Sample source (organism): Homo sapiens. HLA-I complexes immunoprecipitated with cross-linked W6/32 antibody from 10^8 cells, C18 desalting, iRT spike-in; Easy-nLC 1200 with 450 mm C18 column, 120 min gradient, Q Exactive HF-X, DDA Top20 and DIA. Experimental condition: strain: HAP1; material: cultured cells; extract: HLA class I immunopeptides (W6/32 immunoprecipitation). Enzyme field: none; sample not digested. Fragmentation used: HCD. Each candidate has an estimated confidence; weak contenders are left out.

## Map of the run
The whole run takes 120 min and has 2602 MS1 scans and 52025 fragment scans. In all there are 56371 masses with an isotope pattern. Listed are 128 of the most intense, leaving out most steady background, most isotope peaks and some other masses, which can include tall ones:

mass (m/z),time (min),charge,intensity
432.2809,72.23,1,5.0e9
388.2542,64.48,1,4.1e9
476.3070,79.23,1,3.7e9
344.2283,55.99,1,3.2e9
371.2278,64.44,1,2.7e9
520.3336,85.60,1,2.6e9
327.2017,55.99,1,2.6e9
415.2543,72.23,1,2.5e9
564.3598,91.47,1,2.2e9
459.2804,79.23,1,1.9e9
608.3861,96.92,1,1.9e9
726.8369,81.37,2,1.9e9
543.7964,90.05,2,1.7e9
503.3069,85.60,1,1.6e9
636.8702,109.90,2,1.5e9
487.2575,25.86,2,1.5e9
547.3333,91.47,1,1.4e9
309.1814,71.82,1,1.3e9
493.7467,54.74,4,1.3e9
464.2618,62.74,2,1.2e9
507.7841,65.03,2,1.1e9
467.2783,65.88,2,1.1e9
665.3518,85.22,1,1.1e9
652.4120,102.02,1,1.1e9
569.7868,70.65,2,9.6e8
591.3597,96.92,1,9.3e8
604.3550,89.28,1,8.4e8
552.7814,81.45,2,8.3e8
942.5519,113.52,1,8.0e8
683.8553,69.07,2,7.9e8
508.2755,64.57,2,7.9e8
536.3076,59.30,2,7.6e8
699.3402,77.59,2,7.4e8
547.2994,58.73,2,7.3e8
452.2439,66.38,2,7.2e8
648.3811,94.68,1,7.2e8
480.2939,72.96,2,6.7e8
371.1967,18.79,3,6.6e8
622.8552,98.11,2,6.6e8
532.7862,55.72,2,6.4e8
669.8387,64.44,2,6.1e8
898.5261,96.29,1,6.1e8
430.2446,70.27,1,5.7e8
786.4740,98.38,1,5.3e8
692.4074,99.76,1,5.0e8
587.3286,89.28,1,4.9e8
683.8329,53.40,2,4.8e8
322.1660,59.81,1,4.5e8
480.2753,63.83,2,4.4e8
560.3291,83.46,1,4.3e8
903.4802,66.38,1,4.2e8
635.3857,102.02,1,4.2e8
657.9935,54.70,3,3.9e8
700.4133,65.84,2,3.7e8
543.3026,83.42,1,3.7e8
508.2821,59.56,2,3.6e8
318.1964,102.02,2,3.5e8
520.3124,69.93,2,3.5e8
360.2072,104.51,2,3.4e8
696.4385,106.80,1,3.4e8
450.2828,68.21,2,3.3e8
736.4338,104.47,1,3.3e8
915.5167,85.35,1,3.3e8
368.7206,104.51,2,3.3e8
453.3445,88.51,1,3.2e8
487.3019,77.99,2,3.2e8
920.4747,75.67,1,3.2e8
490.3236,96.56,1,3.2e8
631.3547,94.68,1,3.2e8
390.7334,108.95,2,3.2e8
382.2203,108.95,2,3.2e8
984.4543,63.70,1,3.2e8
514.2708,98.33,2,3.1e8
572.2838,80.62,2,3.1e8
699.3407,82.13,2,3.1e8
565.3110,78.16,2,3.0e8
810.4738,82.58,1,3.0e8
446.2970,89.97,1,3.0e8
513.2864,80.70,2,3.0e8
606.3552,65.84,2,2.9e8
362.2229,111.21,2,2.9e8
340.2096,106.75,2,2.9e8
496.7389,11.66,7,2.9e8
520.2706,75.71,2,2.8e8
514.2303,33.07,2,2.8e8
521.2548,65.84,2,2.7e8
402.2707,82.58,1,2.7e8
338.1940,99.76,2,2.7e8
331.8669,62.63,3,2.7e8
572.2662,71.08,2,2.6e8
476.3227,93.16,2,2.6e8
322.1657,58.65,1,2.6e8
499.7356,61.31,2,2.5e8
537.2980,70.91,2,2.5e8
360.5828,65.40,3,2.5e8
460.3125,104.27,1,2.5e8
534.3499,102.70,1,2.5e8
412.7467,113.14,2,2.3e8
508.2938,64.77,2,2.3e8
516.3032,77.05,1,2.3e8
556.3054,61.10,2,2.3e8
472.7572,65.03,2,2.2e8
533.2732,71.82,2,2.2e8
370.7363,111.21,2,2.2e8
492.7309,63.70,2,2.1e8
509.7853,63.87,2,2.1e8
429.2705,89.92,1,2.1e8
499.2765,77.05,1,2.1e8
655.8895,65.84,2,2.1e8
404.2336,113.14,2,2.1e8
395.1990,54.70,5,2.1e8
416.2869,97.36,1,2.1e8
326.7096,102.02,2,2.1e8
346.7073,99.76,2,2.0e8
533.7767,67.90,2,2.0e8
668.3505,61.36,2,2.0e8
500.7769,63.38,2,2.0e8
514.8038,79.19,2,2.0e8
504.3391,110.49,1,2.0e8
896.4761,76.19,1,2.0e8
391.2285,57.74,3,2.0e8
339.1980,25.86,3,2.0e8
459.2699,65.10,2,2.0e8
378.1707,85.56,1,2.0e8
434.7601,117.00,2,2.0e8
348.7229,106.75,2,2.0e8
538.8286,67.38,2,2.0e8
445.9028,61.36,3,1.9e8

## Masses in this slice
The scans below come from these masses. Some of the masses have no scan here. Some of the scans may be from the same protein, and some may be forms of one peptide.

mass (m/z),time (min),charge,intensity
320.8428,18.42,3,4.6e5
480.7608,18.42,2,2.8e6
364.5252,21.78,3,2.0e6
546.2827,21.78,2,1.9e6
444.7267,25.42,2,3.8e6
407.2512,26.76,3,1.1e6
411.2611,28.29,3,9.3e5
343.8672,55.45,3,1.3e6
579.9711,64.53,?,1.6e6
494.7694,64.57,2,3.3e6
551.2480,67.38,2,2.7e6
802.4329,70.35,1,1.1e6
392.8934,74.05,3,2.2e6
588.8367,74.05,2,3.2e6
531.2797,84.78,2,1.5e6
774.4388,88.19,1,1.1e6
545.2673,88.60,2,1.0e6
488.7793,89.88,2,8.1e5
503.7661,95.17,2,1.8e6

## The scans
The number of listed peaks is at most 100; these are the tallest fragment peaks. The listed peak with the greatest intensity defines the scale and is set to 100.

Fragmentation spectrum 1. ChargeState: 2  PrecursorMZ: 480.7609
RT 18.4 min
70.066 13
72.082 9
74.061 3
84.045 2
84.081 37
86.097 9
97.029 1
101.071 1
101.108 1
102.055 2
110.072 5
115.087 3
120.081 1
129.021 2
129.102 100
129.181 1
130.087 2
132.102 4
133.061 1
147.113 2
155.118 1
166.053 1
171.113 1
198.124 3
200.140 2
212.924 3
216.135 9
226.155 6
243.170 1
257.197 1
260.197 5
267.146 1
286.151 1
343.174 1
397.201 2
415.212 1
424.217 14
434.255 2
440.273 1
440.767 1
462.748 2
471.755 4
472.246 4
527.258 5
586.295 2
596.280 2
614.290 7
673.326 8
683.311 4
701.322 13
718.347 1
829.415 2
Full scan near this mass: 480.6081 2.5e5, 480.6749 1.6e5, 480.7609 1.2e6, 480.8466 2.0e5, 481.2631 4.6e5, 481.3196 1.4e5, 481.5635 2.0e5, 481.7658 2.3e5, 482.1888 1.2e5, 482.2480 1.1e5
Leading candidate: REGPSSSKL, probability 99%
Fragment ions:
132.102 → y1
260.197 → y2
286.151 → b2
343.174 → b3
527.258 → b5
614.290 → b6
701.322 → b7
829.415 → b8
415.212 → b8++
243.170 → y2-NH3
596.280 → b6-H2O
683.311 → b7-H2O
586.295 → a6
673.326 → a7
471.755 → parent-H2O++
472.246 → parent-NH3++
70.066 → immonium P
84.045 → immonium E-H2O
84.081 → immonium K-NH3
86.097 → immonium L/I
101.108 → immonium K
102.055 → immonium E

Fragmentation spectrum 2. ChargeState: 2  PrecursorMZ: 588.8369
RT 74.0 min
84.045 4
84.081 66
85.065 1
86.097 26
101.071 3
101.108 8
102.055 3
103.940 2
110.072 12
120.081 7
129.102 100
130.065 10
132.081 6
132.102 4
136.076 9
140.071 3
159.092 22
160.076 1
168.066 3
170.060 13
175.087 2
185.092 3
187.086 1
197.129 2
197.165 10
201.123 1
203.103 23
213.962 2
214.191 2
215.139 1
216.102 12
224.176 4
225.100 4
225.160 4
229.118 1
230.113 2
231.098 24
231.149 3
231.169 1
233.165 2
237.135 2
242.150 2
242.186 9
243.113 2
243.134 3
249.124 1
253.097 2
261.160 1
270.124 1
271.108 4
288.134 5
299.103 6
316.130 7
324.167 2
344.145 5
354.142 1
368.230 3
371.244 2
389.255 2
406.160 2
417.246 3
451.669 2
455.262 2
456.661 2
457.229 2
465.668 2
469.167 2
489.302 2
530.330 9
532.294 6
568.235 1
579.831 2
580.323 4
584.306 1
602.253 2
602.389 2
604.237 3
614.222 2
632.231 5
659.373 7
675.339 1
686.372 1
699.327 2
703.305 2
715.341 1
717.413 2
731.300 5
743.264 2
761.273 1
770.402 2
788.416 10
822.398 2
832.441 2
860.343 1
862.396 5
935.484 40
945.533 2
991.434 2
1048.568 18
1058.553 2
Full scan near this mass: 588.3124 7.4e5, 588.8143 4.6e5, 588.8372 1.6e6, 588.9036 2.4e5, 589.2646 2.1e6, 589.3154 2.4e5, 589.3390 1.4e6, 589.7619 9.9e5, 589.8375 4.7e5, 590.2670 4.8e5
Leading candidate: KLFEEIREI, probability 99%
Fragment ions:
132.102 → y1
417.246 → y3
530.330 → y4
659.373 → y5
788.416 → y6
935.484 → y7
1048.568 → y8
242.186 → b2
389.255 → b3
243.134 → y2-H2O
770.402 → y6-H2O
224.176 → b2-H2O
225.160 → b2-NH3
371.244 → b3-H2O
101.108 → a1
214.191 → a2
579.831 → parent-H2O++
580.323 → parent-NH3++
406.160 → int(FEE)
84.045 → immonium E-H2O
84.081 → immonium K-NH3
86.097 → immonium L/I
102.055 → immonium E
120.081 → immonium F
Likely also present: TEIDDLKTQL (2+, m/z 588.31): b2 231.098, y4 489.302, y5 602.389, y6 717.413, y7 832.441

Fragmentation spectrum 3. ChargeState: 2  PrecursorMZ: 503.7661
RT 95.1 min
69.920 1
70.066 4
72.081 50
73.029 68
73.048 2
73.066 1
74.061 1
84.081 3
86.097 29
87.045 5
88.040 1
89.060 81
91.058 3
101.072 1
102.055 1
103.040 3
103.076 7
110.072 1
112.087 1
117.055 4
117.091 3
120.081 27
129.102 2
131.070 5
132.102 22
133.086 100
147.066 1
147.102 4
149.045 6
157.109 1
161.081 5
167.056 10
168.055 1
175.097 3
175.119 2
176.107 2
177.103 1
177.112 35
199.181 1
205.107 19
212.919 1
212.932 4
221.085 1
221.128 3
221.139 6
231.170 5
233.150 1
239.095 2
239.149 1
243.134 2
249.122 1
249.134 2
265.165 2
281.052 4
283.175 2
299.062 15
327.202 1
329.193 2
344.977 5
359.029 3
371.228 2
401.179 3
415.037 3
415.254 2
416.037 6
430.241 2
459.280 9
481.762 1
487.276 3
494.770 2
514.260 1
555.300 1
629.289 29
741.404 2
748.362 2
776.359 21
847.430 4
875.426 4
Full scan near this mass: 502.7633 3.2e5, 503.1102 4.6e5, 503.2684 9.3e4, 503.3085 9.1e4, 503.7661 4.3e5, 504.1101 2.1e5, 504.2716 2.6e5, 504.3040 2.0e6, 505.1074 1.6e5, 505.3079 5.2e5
Leading candidate: REDLDFVL, probability 90%
Fragment ions:
132.102 → y1
231.170 → y2
401.179 → b3
514.260 → b4
629.289 → b5
776.359 → b6
875.426 → b7
249.122 → b4-NH3++
748.362 → a6
847.430 → a7
72.081 → immonium V
86.097 → immonium L/I
88.040 → immonium D
102.055 → immonium E
112.087 → immonium R-NH3
120.081 → immonium F

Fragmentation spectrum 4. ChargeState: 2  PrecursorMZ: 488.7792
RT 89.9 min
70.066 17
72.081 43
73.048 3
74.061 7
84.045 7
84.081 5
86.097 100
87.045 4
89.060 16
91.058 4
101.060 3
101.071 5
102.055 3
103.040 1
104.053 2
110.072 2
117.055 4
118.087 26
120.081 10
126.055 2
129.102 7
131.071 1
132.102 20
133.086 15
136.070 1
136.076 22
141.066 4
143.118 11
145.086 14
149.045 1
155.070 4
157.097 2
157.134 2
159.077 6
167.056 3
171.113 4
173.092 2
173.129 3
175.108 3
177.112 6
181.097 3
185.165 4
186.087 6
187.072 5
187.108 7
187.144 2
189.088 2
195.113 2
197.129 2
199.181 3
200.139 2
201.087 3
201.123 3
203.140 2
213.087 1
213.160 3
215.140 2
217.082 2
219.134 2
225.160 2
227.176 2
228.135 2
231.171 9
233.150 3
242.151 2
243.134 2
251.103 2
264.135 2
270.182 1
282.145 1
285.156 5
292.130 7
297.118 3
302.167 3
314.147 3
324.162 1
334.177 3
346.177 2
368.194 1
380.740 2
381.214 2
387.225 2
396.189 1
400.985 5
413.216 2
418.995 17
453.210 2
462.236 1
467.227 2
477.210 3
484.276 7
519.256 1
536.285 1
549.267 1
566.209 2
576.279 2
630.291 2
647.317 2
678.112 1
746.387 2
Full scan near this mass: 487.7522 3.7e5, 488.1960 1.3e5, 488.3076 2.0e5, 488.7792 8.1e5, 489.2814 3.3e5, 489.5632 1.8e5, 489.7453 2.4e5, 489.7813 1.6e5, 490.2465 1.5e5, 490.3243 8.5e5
Leading candidate: GLYQGQVLV, probability 95%
Fragment ions:
118.087 → y1
231.171 → y2
171.113 → b2
334.177 → b3
462.236 → b4
519.256 → b5
647.317 → b6
746.387 → b7
213.160 → y2-H2O
630.291 → b6-NH3
143.118 → a2
186.087 → int(QG)
200.139 → int(QV-CO)
228.135 → int(QV)
264.135 → int(YQ-CO)
285.156 → int(GQV)
292.130 → int(YQ)
314.147 → int(QGQ)
413.216 → int(QGQV)
477.210 → int(YQGQ)
72.081 → immonium V
84.045 → immonium Q-NH3
86.097 → immonium L/I
101.071 → immonium Q
136.076 → immonium Y

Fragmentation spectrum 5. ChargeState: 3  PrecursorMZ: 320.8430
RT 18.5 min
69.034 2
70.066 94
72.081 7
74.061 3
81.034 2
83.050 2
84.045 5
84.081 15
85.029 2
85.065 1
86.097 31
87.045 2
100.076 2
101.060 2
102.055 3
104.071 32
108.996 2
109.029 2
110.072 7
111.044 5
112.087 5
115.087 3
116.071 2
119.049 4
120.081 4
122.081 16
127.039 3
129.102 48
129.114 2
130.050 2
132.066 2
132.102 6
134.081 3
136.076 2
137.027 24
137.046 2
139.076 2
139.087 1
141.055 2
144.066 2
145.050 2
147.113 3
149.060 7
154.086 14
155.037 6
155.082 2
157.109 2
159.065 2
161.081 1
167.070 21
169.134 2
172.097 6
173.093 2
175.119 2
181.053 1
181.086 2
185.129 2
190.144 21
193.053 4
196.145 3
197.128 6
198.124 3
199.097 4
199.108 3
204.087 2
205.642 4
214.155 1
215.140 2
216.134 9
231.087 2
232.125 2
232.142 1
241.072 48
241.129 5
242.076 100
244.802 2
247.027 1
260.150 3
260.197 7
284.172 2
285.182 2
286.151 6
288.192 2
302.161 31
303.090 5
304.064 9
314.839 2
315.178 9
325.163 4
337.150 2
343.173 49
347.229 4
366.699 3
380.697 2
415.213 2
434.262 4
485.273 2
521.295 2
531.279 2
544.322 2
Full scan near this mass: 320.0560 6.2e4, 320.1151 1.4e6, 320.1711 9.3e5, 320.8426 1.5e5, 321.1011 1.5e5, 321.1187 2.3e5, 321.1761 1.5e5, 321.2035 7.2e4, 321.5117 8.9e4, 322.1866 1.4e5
Same neutral mass as scan 1, in a different charge state and at about the same time. Shared peaks include that scan's b2, b3, b8++, y1 and y2.
Leading candidate: REGPSSSKL, probability 99%
Fragment ions:
132.102 → y1
260.197 → y2
347.229 → y3
434.262 → y4
521.295 → y5
286.151 → b2
343.173 → b3
415.213 → b8++
325.163 → b3-H2O
129.114 → a1
315.178 → a3
314.839 → parent-H2O+++
70.066 → immonium P
84.045 → immonium E-H2O
84.081 → immonium K-NH3
86.097 → immonium L/I
102.055 → immonium E
112.087 → immonium R-NH3

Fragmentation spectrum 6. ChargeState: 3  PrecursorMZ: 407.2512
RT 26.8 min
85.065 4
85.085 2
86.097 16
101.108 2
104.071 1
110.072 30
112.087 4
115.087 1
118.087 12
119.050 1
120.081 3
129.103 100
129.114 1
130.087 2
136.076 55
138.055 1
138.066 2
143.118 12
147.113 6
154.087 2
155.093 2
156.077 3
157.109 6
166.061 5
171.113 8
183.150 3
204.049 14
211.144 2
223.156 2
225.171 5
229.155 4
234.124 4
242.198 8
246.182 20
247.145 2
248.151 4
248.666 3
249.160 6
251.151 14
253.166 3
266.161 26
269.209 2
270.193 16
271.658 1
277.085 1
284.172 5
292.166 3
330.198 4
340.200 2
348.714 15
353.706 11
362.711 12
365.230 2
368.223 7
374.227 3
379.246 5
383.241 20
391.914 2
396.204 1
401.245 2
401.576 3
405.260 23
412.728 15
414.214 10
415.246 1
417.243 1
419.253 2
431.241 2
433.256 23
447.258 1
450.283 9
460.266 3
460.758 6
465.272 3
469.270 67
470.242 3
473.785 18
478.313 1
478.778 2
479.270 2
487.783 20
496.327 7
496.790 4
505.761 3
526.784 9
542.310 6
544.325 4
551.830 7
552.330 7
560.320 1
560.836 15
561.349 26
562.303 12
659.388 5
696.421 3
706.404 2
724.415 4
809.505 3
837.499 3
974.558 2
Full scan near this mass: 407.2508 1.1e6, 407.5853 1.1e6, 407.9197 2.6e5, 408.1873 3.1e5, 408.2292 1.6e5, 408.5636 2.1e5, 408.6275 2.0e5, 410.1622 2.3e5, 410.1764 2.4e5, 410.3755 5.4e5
Leading candidate: RIYKYIHKV, probability 99%
Fragment ions:
118.087 → y1
246.182 → y2
383.241 → y3
496.327 → y4
248.666 → y4++
659.388 → y5
330.198 → y5++
270.193 → b2
433.256 → b3
561.349 → b4
724.415 → b5
362.711 → b5++
837.499 → b6
419.253 → b6++
974.558 → b7
487.783 → b7++
551.830 → b8++
229.155 → y2-NH3
365.230 → y3-H2O
478.313 → y4-H2O
253.166 → b2-NH3
415.246 → b3-H2O
544.325 → b4-NH3
706.404 → b5-H2O
353.706 → b5-H2O++
478.778 → b7-H2O++
479.270 → b7-NH3++
129.114 → a1
242.198 → a2
405.260 → a3
696.421 → a5
809.505 → a6
401.245 → parent-H2O+++
401.576 → parent-NH3+++
223.156 → int(IH-CO)
251.151 → int(IH)
266.161 → int(HK)
292.166 → int(YK)
379.246 → int(IHK)
414.214 → int(YIH)
542.310 → int(KYIH)
86.097 → immonium L/I
101.108 → immonium K
110.072 → immonium H
112.087 → immonium R-NH3
136.076 → immonium Y
552.330 → b8++ iso1

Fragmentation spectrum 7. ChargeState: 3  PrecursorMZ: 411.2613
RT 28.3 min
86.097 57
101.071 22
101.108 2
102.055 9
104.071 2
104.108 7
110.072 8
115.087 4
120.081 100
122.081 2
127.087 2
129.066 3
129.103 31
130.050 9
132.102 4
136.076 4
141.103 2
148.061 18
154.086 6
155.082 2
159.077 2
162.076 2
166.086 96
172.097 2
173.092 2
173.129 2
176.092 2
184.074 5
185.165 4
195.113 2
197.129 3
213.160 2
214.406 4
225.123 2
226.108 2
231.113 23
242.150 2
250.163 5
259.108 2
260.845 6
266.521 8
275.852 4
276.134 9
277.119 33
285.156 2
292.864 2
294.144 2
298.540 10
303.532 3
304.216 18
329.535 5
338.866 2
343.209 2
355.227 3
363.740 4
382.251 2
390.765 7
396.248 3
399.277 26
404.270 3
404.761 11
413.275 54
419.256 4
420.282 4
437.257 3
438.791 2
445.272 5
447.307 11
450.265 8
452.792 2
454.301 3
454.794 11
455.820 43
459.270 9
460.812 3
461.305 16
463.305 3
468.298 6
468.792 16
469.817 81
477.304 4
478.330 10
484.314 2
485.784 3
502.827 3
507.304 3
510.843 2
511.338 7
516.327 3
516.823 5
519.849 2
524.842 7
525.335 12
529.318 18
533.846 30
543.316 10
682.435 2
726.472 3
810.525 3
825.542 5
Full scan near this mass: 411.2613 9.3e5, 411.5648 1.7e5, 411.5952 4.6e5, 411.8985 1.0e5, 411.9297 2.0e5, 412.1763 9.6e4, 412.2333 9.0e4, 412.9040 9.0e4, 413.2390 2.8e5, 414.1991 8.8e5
Leading candidate: KKRKGQVIQF, probability 90%
Fragment ions:
166.086 → y1
294.144 → y2
129.103 → b2++
726.472 → b6
363.740 → b6++
825.542 → b7
413.275 → b7++
469.817 → b8++
533.846 → b9++
276.134 → y2-H2O
277.119 → y2-NH3
355.227 → b6-NH3++
404.270 → b7-H2O++
404.761 → b7-NH3++
460.812 → b8-H2O++
461.305 → b8-NH3++
524.842 → b9-H2O++
525.335 → b9-NH3++
101.108 → a1
185.165 → int(VI-CO)
213.160 → int(VI)
242.150 → int(IQ)
285.156 → int(GQV)
86.097 → immonium L/I
101.071 → immonium Q
120.081 → immonium F

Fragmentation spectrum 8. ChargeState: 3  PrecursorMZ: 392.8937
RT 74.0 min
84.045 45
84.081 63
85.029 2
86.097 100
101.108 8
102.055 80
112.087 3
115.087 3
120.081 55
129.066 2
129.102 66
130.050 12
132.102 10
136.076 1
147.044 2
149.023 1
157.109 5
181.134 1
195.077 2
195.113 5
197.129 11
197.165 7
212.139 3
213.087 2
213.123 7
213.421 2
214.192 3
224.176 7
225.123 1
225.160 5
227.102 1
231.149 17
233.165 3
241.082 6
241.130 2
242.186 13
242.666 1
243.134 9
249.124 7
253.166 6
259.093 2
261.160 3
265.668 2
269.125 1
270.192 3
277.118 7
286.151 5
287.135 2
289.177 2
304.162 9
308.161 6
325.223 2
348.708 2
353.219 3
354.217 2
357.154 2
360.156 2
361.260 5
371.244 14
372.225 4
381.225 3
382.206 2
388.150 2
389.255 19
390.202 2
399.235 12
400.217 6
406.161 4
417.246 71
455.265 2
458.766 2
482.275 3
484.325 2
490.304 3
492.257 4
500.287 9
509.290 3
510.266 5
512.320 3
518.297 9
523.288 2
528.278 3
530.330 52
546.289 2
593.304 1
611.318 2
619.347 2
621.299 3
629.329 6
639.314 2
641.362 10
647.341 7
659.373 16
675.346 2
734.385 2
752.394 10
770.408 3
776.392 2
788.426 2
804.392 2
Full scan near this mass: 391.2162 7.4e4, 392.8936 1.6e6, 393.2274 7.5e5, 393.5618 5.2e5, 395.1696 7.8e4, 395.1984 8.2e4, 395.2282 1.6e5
Same neutral mass as scan 2, at another charge and at about the same time. The peaks in common include that scan's b2, b3, y1, y3, y4 and y5.
Leading candidate: KLFEEIREI, probability 99%
Fragment ions:
132.102 → y1
417.246 → y3
530.330 → y4
265.668 → y4++
659.373 → y5
242.186 → b2
389.255 → b3
518.297 → b4
647.341 → b5
458.766 → b7++
523.288 → b8++
243.134 → y2-H2O
399.235 → y3-H2O
400.217 → y3-NH3
512.320 → y4-H2O
641.362 → y5-H2O
770.408 → y6-H2O
224.176 → b2-H2O
225.160 → b2-NH3
371.244 → b3-H2O
372.225 → b3-NH3
500.287 → b4-H2O
629.329 → b5-H2O
101.108 → a1
214.192 → a2
361.260 → a3
490.304 → a4
619.347 → a5
233.165 → int(LF-CO)
241.082 → int(EE-H2O)
249.124 → int(FE-CO)
259.093 → int(EE)
261.160 → int(LF)
270.192 → int(IR)
277.118 → int(FE)
286.151 → int(RE)
388.150 → int(FEE-H2O)
390.202 → int(LFE)
406.161 → int(FEE)
528.278 → int(EEIR)
84.045 → immonium E-H2O
84.081 → immonium K-NH3
86.097 → immonium L/I
102.055 → immonium E
112.087 → immonium R-NH3
120.081 → immonium F

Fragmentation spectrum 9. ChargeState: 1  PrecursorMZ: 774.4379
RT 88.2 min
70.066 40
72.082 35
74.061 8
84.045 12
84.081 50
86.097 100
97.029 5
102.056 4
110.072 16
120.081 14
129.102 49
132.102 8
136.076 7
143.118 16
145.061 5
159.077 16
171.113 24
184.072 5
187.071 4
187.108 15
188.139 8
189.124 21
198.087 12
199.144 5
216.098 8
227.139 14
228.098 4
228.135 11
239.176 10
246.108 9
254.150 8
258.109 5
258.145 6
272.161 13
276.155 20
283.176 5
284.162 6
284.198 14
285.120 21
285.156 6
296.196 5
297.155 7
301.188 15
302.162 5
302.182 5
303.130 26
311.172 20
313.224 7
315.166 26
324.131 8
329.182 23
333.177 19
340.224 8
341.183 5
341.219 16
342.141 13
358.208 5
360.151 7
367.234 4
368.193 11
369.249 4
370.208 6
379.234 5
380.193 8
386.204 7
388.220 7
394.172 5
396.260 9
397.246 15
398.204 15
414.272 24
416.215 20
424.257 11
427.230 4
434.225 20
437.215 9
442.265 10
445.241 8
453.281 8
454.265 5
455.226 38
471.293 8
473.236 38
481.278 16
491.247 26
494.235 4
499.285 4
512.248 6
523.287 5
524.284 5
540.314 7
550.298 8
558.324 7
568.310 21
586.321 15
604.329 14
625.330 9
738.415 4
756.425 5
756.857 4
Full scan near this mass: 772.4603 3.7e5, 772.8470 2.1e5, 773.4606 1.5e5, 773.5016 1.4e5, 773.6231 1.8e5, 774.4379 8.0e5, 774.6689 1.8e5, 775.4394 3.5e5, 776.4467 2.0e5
Leading candidate: GLLGTGSGL, probability 99%
Fragment ions:
132.102 → y1
189.124 → y2
276.155 → y3
333.177 → y4
434.225 → y5
491.247 → y6
604.329 → y7
171.113 → b2
284.198 → b3
341.219 → b4
442.265 → b5
499.285 → b6
586.321 → b7
258.145 → y3-H2O
315.166 → y4-H2O
416.215 → y5-H2O
473.236 → y6-H2O
424.257 → b5-H2O
481.278 → b6-H2O
568.310 → b7-H2O
625.330 → b8-H2O
143.118 → a2
313.224 → a4
414.272 → a5
471.293 → a6
558.324 → a7
756.425 → parent-H2O
198.087 → int(GTG-H2O)
216.098 → int(GTG)
228.098 → int(TGS-H2O)
246.108 → int(TGS)
254.150 → int(LGT-H2O)
272.161 → int(LGT)
303.130 → int(GTGS)
329.182 → int(LGTG)
74.061 → immonium T
86.097 → immonium L/I

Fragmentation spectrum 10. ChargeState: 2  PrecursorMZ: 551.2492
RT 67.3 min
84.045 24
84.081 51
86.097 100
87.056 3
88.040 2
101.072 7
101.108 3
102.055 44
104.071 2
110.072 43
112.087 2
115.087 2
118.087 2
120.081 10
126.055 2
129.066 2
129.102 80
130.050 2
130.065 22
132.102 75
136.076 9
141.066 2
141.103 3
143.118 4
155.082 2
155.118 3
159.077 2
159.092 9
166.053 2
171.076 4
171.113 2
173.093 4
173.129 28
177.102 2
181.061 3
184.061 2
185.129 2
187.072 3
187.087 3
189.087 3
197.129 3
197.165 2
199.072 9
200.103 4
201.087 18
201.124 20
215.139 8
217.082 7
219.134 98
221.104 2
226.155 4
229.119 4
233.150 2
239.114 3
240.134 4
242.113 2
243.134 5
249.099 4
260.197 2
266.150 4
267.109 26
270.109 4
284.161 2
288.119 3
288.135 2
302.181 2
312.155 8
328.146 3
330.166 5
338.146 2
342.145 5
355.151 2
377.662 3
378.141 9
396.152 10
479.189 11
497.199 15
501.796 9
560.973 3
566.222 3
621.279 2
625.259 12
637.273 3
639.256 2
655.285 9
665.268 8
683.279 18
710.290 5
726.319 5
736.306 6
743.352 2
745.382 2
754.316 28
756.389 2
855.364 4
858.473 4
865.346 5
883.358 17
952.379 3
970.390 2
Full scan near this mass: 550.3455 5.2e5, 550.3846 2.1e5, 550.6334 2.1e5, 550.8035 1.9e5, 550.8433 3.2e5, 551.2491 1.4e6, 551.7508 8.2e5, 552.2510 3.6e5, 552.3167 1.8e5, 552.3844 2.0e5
Leading candidate: HEETWAESL, probability 99%
Fragment ions:
132.102 → y1
219.134 → y2
267.109 → b2
396.152 → b3
497.199 → b4
683.279 → b5
342.145 → b5++
754.316 → b6
377.662 → b6++
883.358 → b7
970.390 → b8
201.124 → y2-H2O
330.166 → y3-H2O
378.141 → b3-H2O
479.189 → b4-H2O
665.268 → b5-H2O
736.306 → b6-H2O
865.346 → b7-H2O
952.379 → b8-H2O
239.114 → a2
655.285 → a5
726.319 → a6
855.364 → a7
173.093 → int(AE-CO)
189.087 → int(ES-CO)
199.072 → int(ES-H2O)
201.087 → int(AE)
217.082 → int(ES)
270.109 → int(AES-H2O)
288.119 → int(AES)
288.135 → int(TW)
84.045 → immonium E-H2O
86.097 → immonium L/I
102.055 → immonium E
110.072 → immonium H
159.092 → immonium W

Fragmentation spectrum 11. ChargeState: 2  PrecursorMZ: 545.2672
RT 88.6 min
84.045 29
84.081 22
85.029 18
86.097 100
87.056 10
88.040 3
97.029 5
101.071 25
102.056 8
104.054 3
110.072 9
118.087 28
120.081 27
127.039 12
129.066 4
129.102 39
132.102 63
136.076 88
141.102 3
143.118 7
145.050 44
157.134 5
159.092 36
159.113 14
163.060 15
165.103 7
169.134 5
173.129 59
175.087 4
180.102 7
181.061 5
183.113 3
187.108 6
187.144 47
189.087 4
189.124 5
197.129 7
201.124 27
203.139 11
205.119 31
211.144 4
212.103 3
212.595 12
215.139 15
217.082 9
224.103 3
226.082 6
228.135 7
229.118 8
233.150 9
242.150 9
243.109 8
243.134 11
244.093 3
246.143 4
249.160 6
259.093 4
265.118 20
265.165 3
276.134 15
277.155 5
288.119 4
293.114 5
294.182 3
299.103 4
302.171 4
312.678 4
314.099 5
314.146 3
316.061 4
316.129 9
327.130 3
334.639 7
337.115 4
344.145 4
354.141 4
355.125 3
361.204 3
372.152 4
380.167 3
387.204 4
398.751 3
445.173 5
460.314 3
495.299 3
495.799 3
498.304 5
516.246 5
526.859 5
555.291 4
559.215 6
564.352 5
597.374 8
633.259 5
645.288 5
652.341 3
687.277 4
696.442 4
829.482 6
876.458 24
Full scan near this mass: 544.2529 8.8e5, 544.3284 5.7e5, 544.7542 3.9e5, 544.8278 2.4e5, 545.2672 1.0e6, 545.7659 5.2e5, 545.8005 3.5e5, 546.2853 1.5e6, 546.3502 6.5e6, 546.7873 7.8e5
Leading candidate: SLWEENQAL, probability 98%
Fragment ions:
132.102 → y1
203.139 → y2
201.124 → b2
387.204 → b3
516.246 → b4
645.288 → b5
183.113 → b2-H2O
173.129 → a2
314.146 → int(NQA)
354.141 → int(ENQ-H2O)
372.152 → int(ENQ)
445.173 → int(WEE)
559.215 → int(WEEN)
84.045 → immonium E-H2O
86.097 → immonium L/I
87.056 → immonium N
101.071 → immonium Q
102.056 → immonium E
159.092 → immonium W

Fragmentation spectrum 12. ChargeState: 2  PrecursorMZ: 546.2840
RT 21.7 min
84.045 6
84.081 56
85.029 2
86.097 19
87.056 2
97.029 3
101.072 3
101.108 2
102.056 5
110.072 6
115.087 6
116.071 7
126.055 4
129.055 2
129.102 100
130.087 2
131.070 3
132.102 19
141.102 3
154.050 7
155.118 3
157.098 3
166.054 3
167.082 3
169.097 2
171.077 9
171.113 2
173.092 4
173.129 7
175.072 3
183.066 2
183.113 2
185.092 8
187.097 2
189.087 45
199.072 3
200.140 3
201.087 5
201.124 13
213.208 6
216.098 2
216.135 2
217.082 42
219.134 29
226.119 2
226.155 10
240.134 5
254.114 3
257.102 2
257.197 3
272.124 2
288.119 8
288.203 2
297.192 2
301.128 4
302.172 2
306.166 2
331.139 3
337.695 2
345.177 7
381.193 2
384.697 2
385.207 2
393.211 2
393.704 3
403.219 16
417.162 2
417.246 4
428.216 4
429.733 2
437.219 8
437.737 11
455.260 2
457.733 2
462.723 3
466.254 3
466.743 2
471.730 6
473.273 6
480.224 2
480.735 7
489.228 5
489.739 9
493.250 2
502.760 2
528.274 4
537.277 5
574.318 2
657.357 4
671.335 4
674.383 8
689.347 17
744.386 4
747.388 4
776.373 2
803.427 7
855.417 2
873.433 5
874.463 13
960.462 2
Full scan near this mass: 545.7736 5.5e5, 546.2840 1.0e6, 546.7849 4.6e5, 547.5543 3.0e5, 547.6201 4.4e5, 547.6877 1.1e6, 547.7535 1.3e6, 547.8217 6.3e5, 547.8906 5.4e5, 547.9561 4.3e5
Leading candidate: SEKKTDPSSL, probability 99%
Fragment ions:
132.102 → y1
219.134 → y2
306.166 → y3
403.219 → y4
747.388 → y7
217.082 → b2
345.177 → b3
473.273 → b4
574.318 → b5
689.347 → b6
393.704 → b7++
873.433 → b8
437.219 → b8++
960.462 → b9
480.735 → b9++
201.124 → y2-H2O
385.207 → y4-H2O
429.733 → y8-NH3++
199.072 → b2-H2O
455.260 → b4-H2O
671.335 → b6-H2O
384.697 → b7-H2O++
855.417 → b8-H2O
428.216 → b8-H2O++
471.730 → b9-H2O++
189.087 → a2
537.277 → parent-H2O++
254.114 → int(PSS-H2O)
272.124 → int(PSS)
84.045 → immonium E-H2O
84.081 → immonium K-NH3
86.097 → immonium L/I
101.108 → immonium K
102.056 → immonium E

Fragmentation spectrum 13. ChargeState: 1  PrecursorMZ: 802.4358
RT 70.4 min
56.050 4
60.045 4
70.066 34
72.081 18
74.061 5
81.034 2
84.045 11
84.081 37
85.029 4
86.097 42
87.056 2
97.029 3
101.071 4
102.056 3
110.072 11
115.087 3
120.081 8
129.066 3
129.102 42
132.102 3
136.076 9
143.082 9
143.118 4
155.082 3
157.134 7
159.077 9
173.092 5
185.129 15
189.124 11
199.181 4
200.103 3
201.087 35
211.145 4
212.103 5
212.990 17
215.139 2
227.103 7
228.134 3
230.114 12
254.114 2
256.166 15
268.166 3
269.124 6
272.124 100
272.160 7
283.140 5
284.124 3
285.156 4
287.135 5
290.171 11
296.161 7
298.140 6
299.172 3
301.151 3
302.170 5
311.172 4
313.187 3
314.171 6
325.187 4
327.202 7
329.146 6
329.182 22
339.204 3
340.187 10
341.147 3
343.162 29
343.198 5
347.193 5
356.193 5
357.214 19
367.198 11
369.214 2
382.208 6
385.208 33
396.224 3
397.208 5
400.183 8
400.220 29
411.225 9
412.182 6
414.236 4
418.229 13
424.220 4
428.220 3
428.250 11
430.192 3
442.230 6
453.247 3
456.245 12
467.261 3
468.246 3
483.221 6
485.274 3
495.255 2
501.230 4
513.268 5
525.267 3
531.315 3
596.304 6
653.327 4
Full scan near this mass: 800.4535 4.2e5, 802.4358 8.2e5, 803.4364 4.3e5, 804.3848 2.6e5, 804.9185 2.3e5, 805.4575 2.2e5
Leading candidate: AEALAGTGL, probability 99%
Fragment ions:
132.102 → y1
189.124 → y2
290.171 → y3
347.193 → y4
418.229 → y5
531.315 → y6
201.087 → b2
272.124 → b3
385.208 → b4
456.245 → b5
513.268 → b6
272.160 → y3-H2O
329.182 → y4-H2O
400.220 → y5-H2O
367.198 → b4-H2O
495.255 → b6-H2O
596.304 → b7-H2O
653.327 → b8-H2O
173.092 → a2
357.214 → a4
428.250 → a5
485.274 → a6
212.103 → int(AGT-H2O)
230.114 → int(AGT)
256.166 → int(ALA)
287.135 → int(AGTG)
296.161 → int(EAL-H2O)
313.187 → int(ALAG)
314.171 → int(EAL)
343.198 → int(LAGT)
74.061 → immonium T
84.045 → immonium E-H2O
86.097 → immonium L/I
102.056 → immonium E

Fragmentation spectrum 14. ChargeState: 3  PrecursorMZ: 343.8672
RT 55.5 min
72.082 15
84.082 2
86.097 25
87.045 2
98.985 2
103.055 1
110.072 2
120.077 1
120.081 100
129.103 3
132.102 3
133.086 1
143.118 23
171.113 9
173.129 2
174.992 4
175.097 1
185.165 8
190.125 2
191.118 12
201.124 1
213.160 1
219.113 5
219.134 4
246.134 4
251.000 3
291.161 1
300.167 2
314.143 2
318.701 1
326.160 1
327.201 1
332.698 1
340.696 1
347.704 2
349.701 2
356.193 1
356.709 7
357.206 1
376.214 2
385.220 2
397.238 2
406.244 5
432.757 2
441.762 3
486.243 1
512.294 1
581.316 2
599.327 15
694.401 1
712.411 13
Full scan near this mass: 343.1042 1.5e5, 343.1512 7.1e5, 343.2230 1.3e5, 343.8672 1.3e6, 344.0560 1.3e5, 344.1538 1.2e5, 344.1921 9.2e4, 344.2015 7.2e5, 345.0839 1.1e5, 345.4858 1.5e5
Leading candidate: FAVISRHSL, probability 99%
Fragment ions:
132.102 → y1
219.134 → y2
356.193 → y3
512.294 → y4
599.327 → y5
300.167 → y5++
712.411 → y6
356.709 → y6++
406.244 → y7++
441.762 → y8++
219.113 → b2
201.124 → y2-H2O
581.316 → y5-H2O
291.161 → y5-H2O++
694.401 → y6-H2O
347.704 → y6-H2O++
397.238 → y7-H2O++
432.757 → y8-H2O++
191.118 → a2
143.118 → int(AV-CO)
171.113 → int(AV)
185.165 → int(VI-CO)
213.160 → int(VI)
72.082 → immonium V
86.097 → immonium L/I
110.072 → immonium H
120.081 → immonium F

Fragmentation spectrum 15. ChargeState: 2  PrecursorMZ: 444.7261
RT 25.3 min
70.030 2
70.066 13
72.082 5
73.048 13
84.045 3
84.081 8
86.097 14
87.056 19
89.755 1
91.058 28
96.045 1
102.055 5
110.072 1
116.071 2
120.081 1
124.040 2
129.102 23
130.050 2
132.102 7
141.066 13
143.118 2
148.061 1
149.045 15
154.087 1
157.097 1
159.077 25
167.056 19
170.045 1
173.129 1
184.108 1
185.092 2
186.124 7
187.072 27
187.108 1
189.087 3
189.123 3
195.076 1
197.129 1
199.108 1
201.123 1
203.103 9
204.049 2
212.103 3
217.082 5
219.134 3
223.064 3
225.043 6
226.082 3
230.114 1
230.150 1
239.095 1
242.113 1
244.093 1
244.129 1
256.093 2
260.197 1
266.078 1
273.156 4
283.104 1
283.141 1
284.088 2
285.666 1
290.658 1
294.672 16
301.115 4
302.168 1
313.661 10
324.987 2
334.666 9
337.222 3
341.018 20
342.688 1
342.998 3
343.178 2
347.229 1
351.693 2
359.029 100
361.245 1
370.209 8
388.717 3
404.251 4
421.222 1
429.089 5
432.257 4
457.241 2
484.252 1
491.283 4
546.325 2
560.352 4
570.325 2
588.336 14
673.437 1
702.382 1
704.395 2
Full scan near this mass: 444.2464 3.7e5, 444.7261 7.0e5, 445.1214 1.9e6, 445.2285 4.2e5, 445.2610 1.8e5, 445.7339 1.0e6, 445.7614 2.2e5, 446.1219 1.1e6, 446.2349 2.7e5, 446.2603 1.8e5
Leading candidate: GENPSGKSL, probability 99%
Fragment ions:
132.102 → y1
219.134 → y2
347.229 → y3
404.251 → y4
491.283 → y5
588.336 → y6
294.672 → y6++
702.382 → y7
351.693 → y7++
187.072 → b2
301.115 → b3
201.123 → y2-H2O
570.325 → y6-H2O
285.666 → y6-H2O++
342.688 → y7-H2O++
343.178 → y7-NH3++
283.104 → b3-H2O
284.088 → b3-NH3
159.077 → a2
242.113 → int(PSG)
273.156 → int(SGK)
370.209 → int(PSGK)
457.241 → int(PSGKS)
70.066 → immonium P
84.045 → immonium E-H2O
84.081 → immonium K-NH3
86.097 → immonium L/I
87.056 → immonium N
102.055 → immonium E

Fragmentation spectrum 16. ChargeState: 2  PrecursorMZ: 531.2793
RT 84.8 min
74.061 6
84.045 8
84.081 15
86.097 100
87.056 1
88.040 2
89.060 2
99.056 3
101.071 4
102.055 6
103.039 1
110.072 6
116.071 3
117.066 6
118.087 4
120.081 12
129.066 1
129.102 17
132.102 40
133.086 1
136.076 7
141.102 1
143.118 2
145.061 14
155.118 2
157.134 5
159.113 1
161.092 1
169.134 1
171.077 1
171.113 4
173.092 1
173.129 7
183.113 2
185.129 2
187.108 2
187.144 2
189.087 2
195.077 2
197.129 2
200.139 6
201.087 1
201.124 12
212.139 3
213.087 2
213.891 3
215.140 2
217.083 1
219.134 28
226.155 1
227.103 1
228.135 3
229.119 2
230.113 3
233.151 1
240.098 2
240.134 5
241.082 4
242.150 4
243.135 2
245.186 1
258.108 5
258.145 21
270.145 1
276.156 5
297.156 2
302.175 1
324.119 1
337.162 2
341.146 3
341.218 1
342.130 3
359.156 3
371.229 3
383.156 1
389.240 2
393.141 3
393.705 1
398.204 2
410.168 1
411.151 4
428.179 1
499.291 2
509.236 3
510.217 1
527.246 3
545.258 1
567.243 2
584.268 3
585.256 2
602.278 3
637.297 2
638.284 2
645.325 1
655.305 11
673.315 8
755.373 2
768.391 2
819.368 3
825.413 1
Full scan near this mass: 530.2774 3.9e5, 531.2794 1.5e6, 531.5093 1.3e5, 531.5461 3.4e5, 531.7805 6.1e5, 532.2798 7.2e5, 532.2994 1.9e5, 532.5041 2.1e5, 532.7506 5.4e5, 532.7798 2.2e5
Leading candidate: QETSVGALGSL, probability 99%
Fragment ions:
132.102 → y1
219.134 → y2
276.156 → y3
389.240 → y4
258.108 → b2
359.156 → b3
545.258 → b5
602.278 → b6
673.315 → b7
201.124 → y2-H2O
258.145 → y3-H2O
371.229 → y4-H2O
499.291 → y6-H2O
240.098 → b2-H2O
241.082 → b2-NH3
341.146 → b3-H2O
342.130 → b3-NH3
428.179 → b4-H2O
527.246 → b5-H2O
584.268 → b6-H2O
585.256 → b6-NH3
655.305 → b7-H2O
768.391 → b8-H2O
825.413 → b9-H2O
101.071 → a1
230.113 → a2
645.325 → a7
117.066 → int(GS-CO)
129.066 → int(GA)
143.118 → int(LG-CO)
145.061 → int(GS)
157.134 → int(AL-CO)
159.113 → int(SV-CO)
161.092 → int(TS-CO)
171.077 → int(TS-H2O)
171.113 → int(LG)
185.129 → int(AL)
187.108 → int(SV)
189.087 → int(TS)
228.135 → int(VGA)
242.150 → int(GAL)
341.218 → int(VGAL)
74.061 → immonium T
84.045 → immonium E-H2O
86.097 → immonium L/I
102.055 → immonium E

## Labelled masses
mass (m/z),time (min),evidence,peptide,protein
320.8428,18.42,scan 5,REGPSSSKL,HDAC6
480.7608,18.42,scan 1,REGPSSSKL,HDAC6
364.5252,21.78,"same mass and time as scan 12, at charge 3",SEKKTDPSSL,NUP50
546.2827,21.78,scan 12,SEKKTDPSSL,NUP50
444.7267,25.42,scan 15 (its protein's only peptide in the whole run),GENPSGKSL,TTLL4 (rests on one peptide)
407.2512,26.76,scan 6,RIYKYIHKV,MSMO1
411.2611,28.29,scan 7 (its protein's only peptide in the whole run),KKRKGQVIQF,RPL36A (or a close relative) (rests on one peptide)
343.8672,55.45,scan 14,FAVISRHSL,ABCC1
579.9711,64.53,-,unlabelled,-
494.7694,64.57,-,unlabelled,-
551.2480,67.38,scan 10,HEETWAESL,CEP78
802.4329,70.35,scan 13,AEALAGTGL,HDAC6
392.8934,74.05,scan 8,KLFEEIREI,TCP11L2
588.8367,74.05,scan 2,KLFEEIREI,TCP11L2
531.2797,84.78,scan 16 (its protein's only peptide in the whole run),QETSVGALGSL,PIMREG (rests on one peptide)
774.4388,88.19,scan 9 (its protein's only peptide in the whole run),GLLGTGSGL,DERPC (rests on one peptide)
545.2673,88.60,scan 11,SLWEENQAL,LAMA5
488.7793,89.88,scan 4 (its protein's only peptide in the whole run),GLYQGQVLV,USP4 (or a close relative) (rests on one peptide)
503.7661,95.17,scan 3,REDLDFVL,ABCC1

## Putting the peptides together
- Scans 1, 5 and 13: 2 peptides of Protein deacetylase HDAC6 (HDAC6, Q9UBN7). These scans cover residues 80-88 and 842-850 of its 1215 residues.
- Scans 3 and 14: 2 peptides of Multidrug resistance-associated protein 1 (ABCC1, P33527). These scans cover residues 1217-1225 and 1303-1310 of its 1531 residues.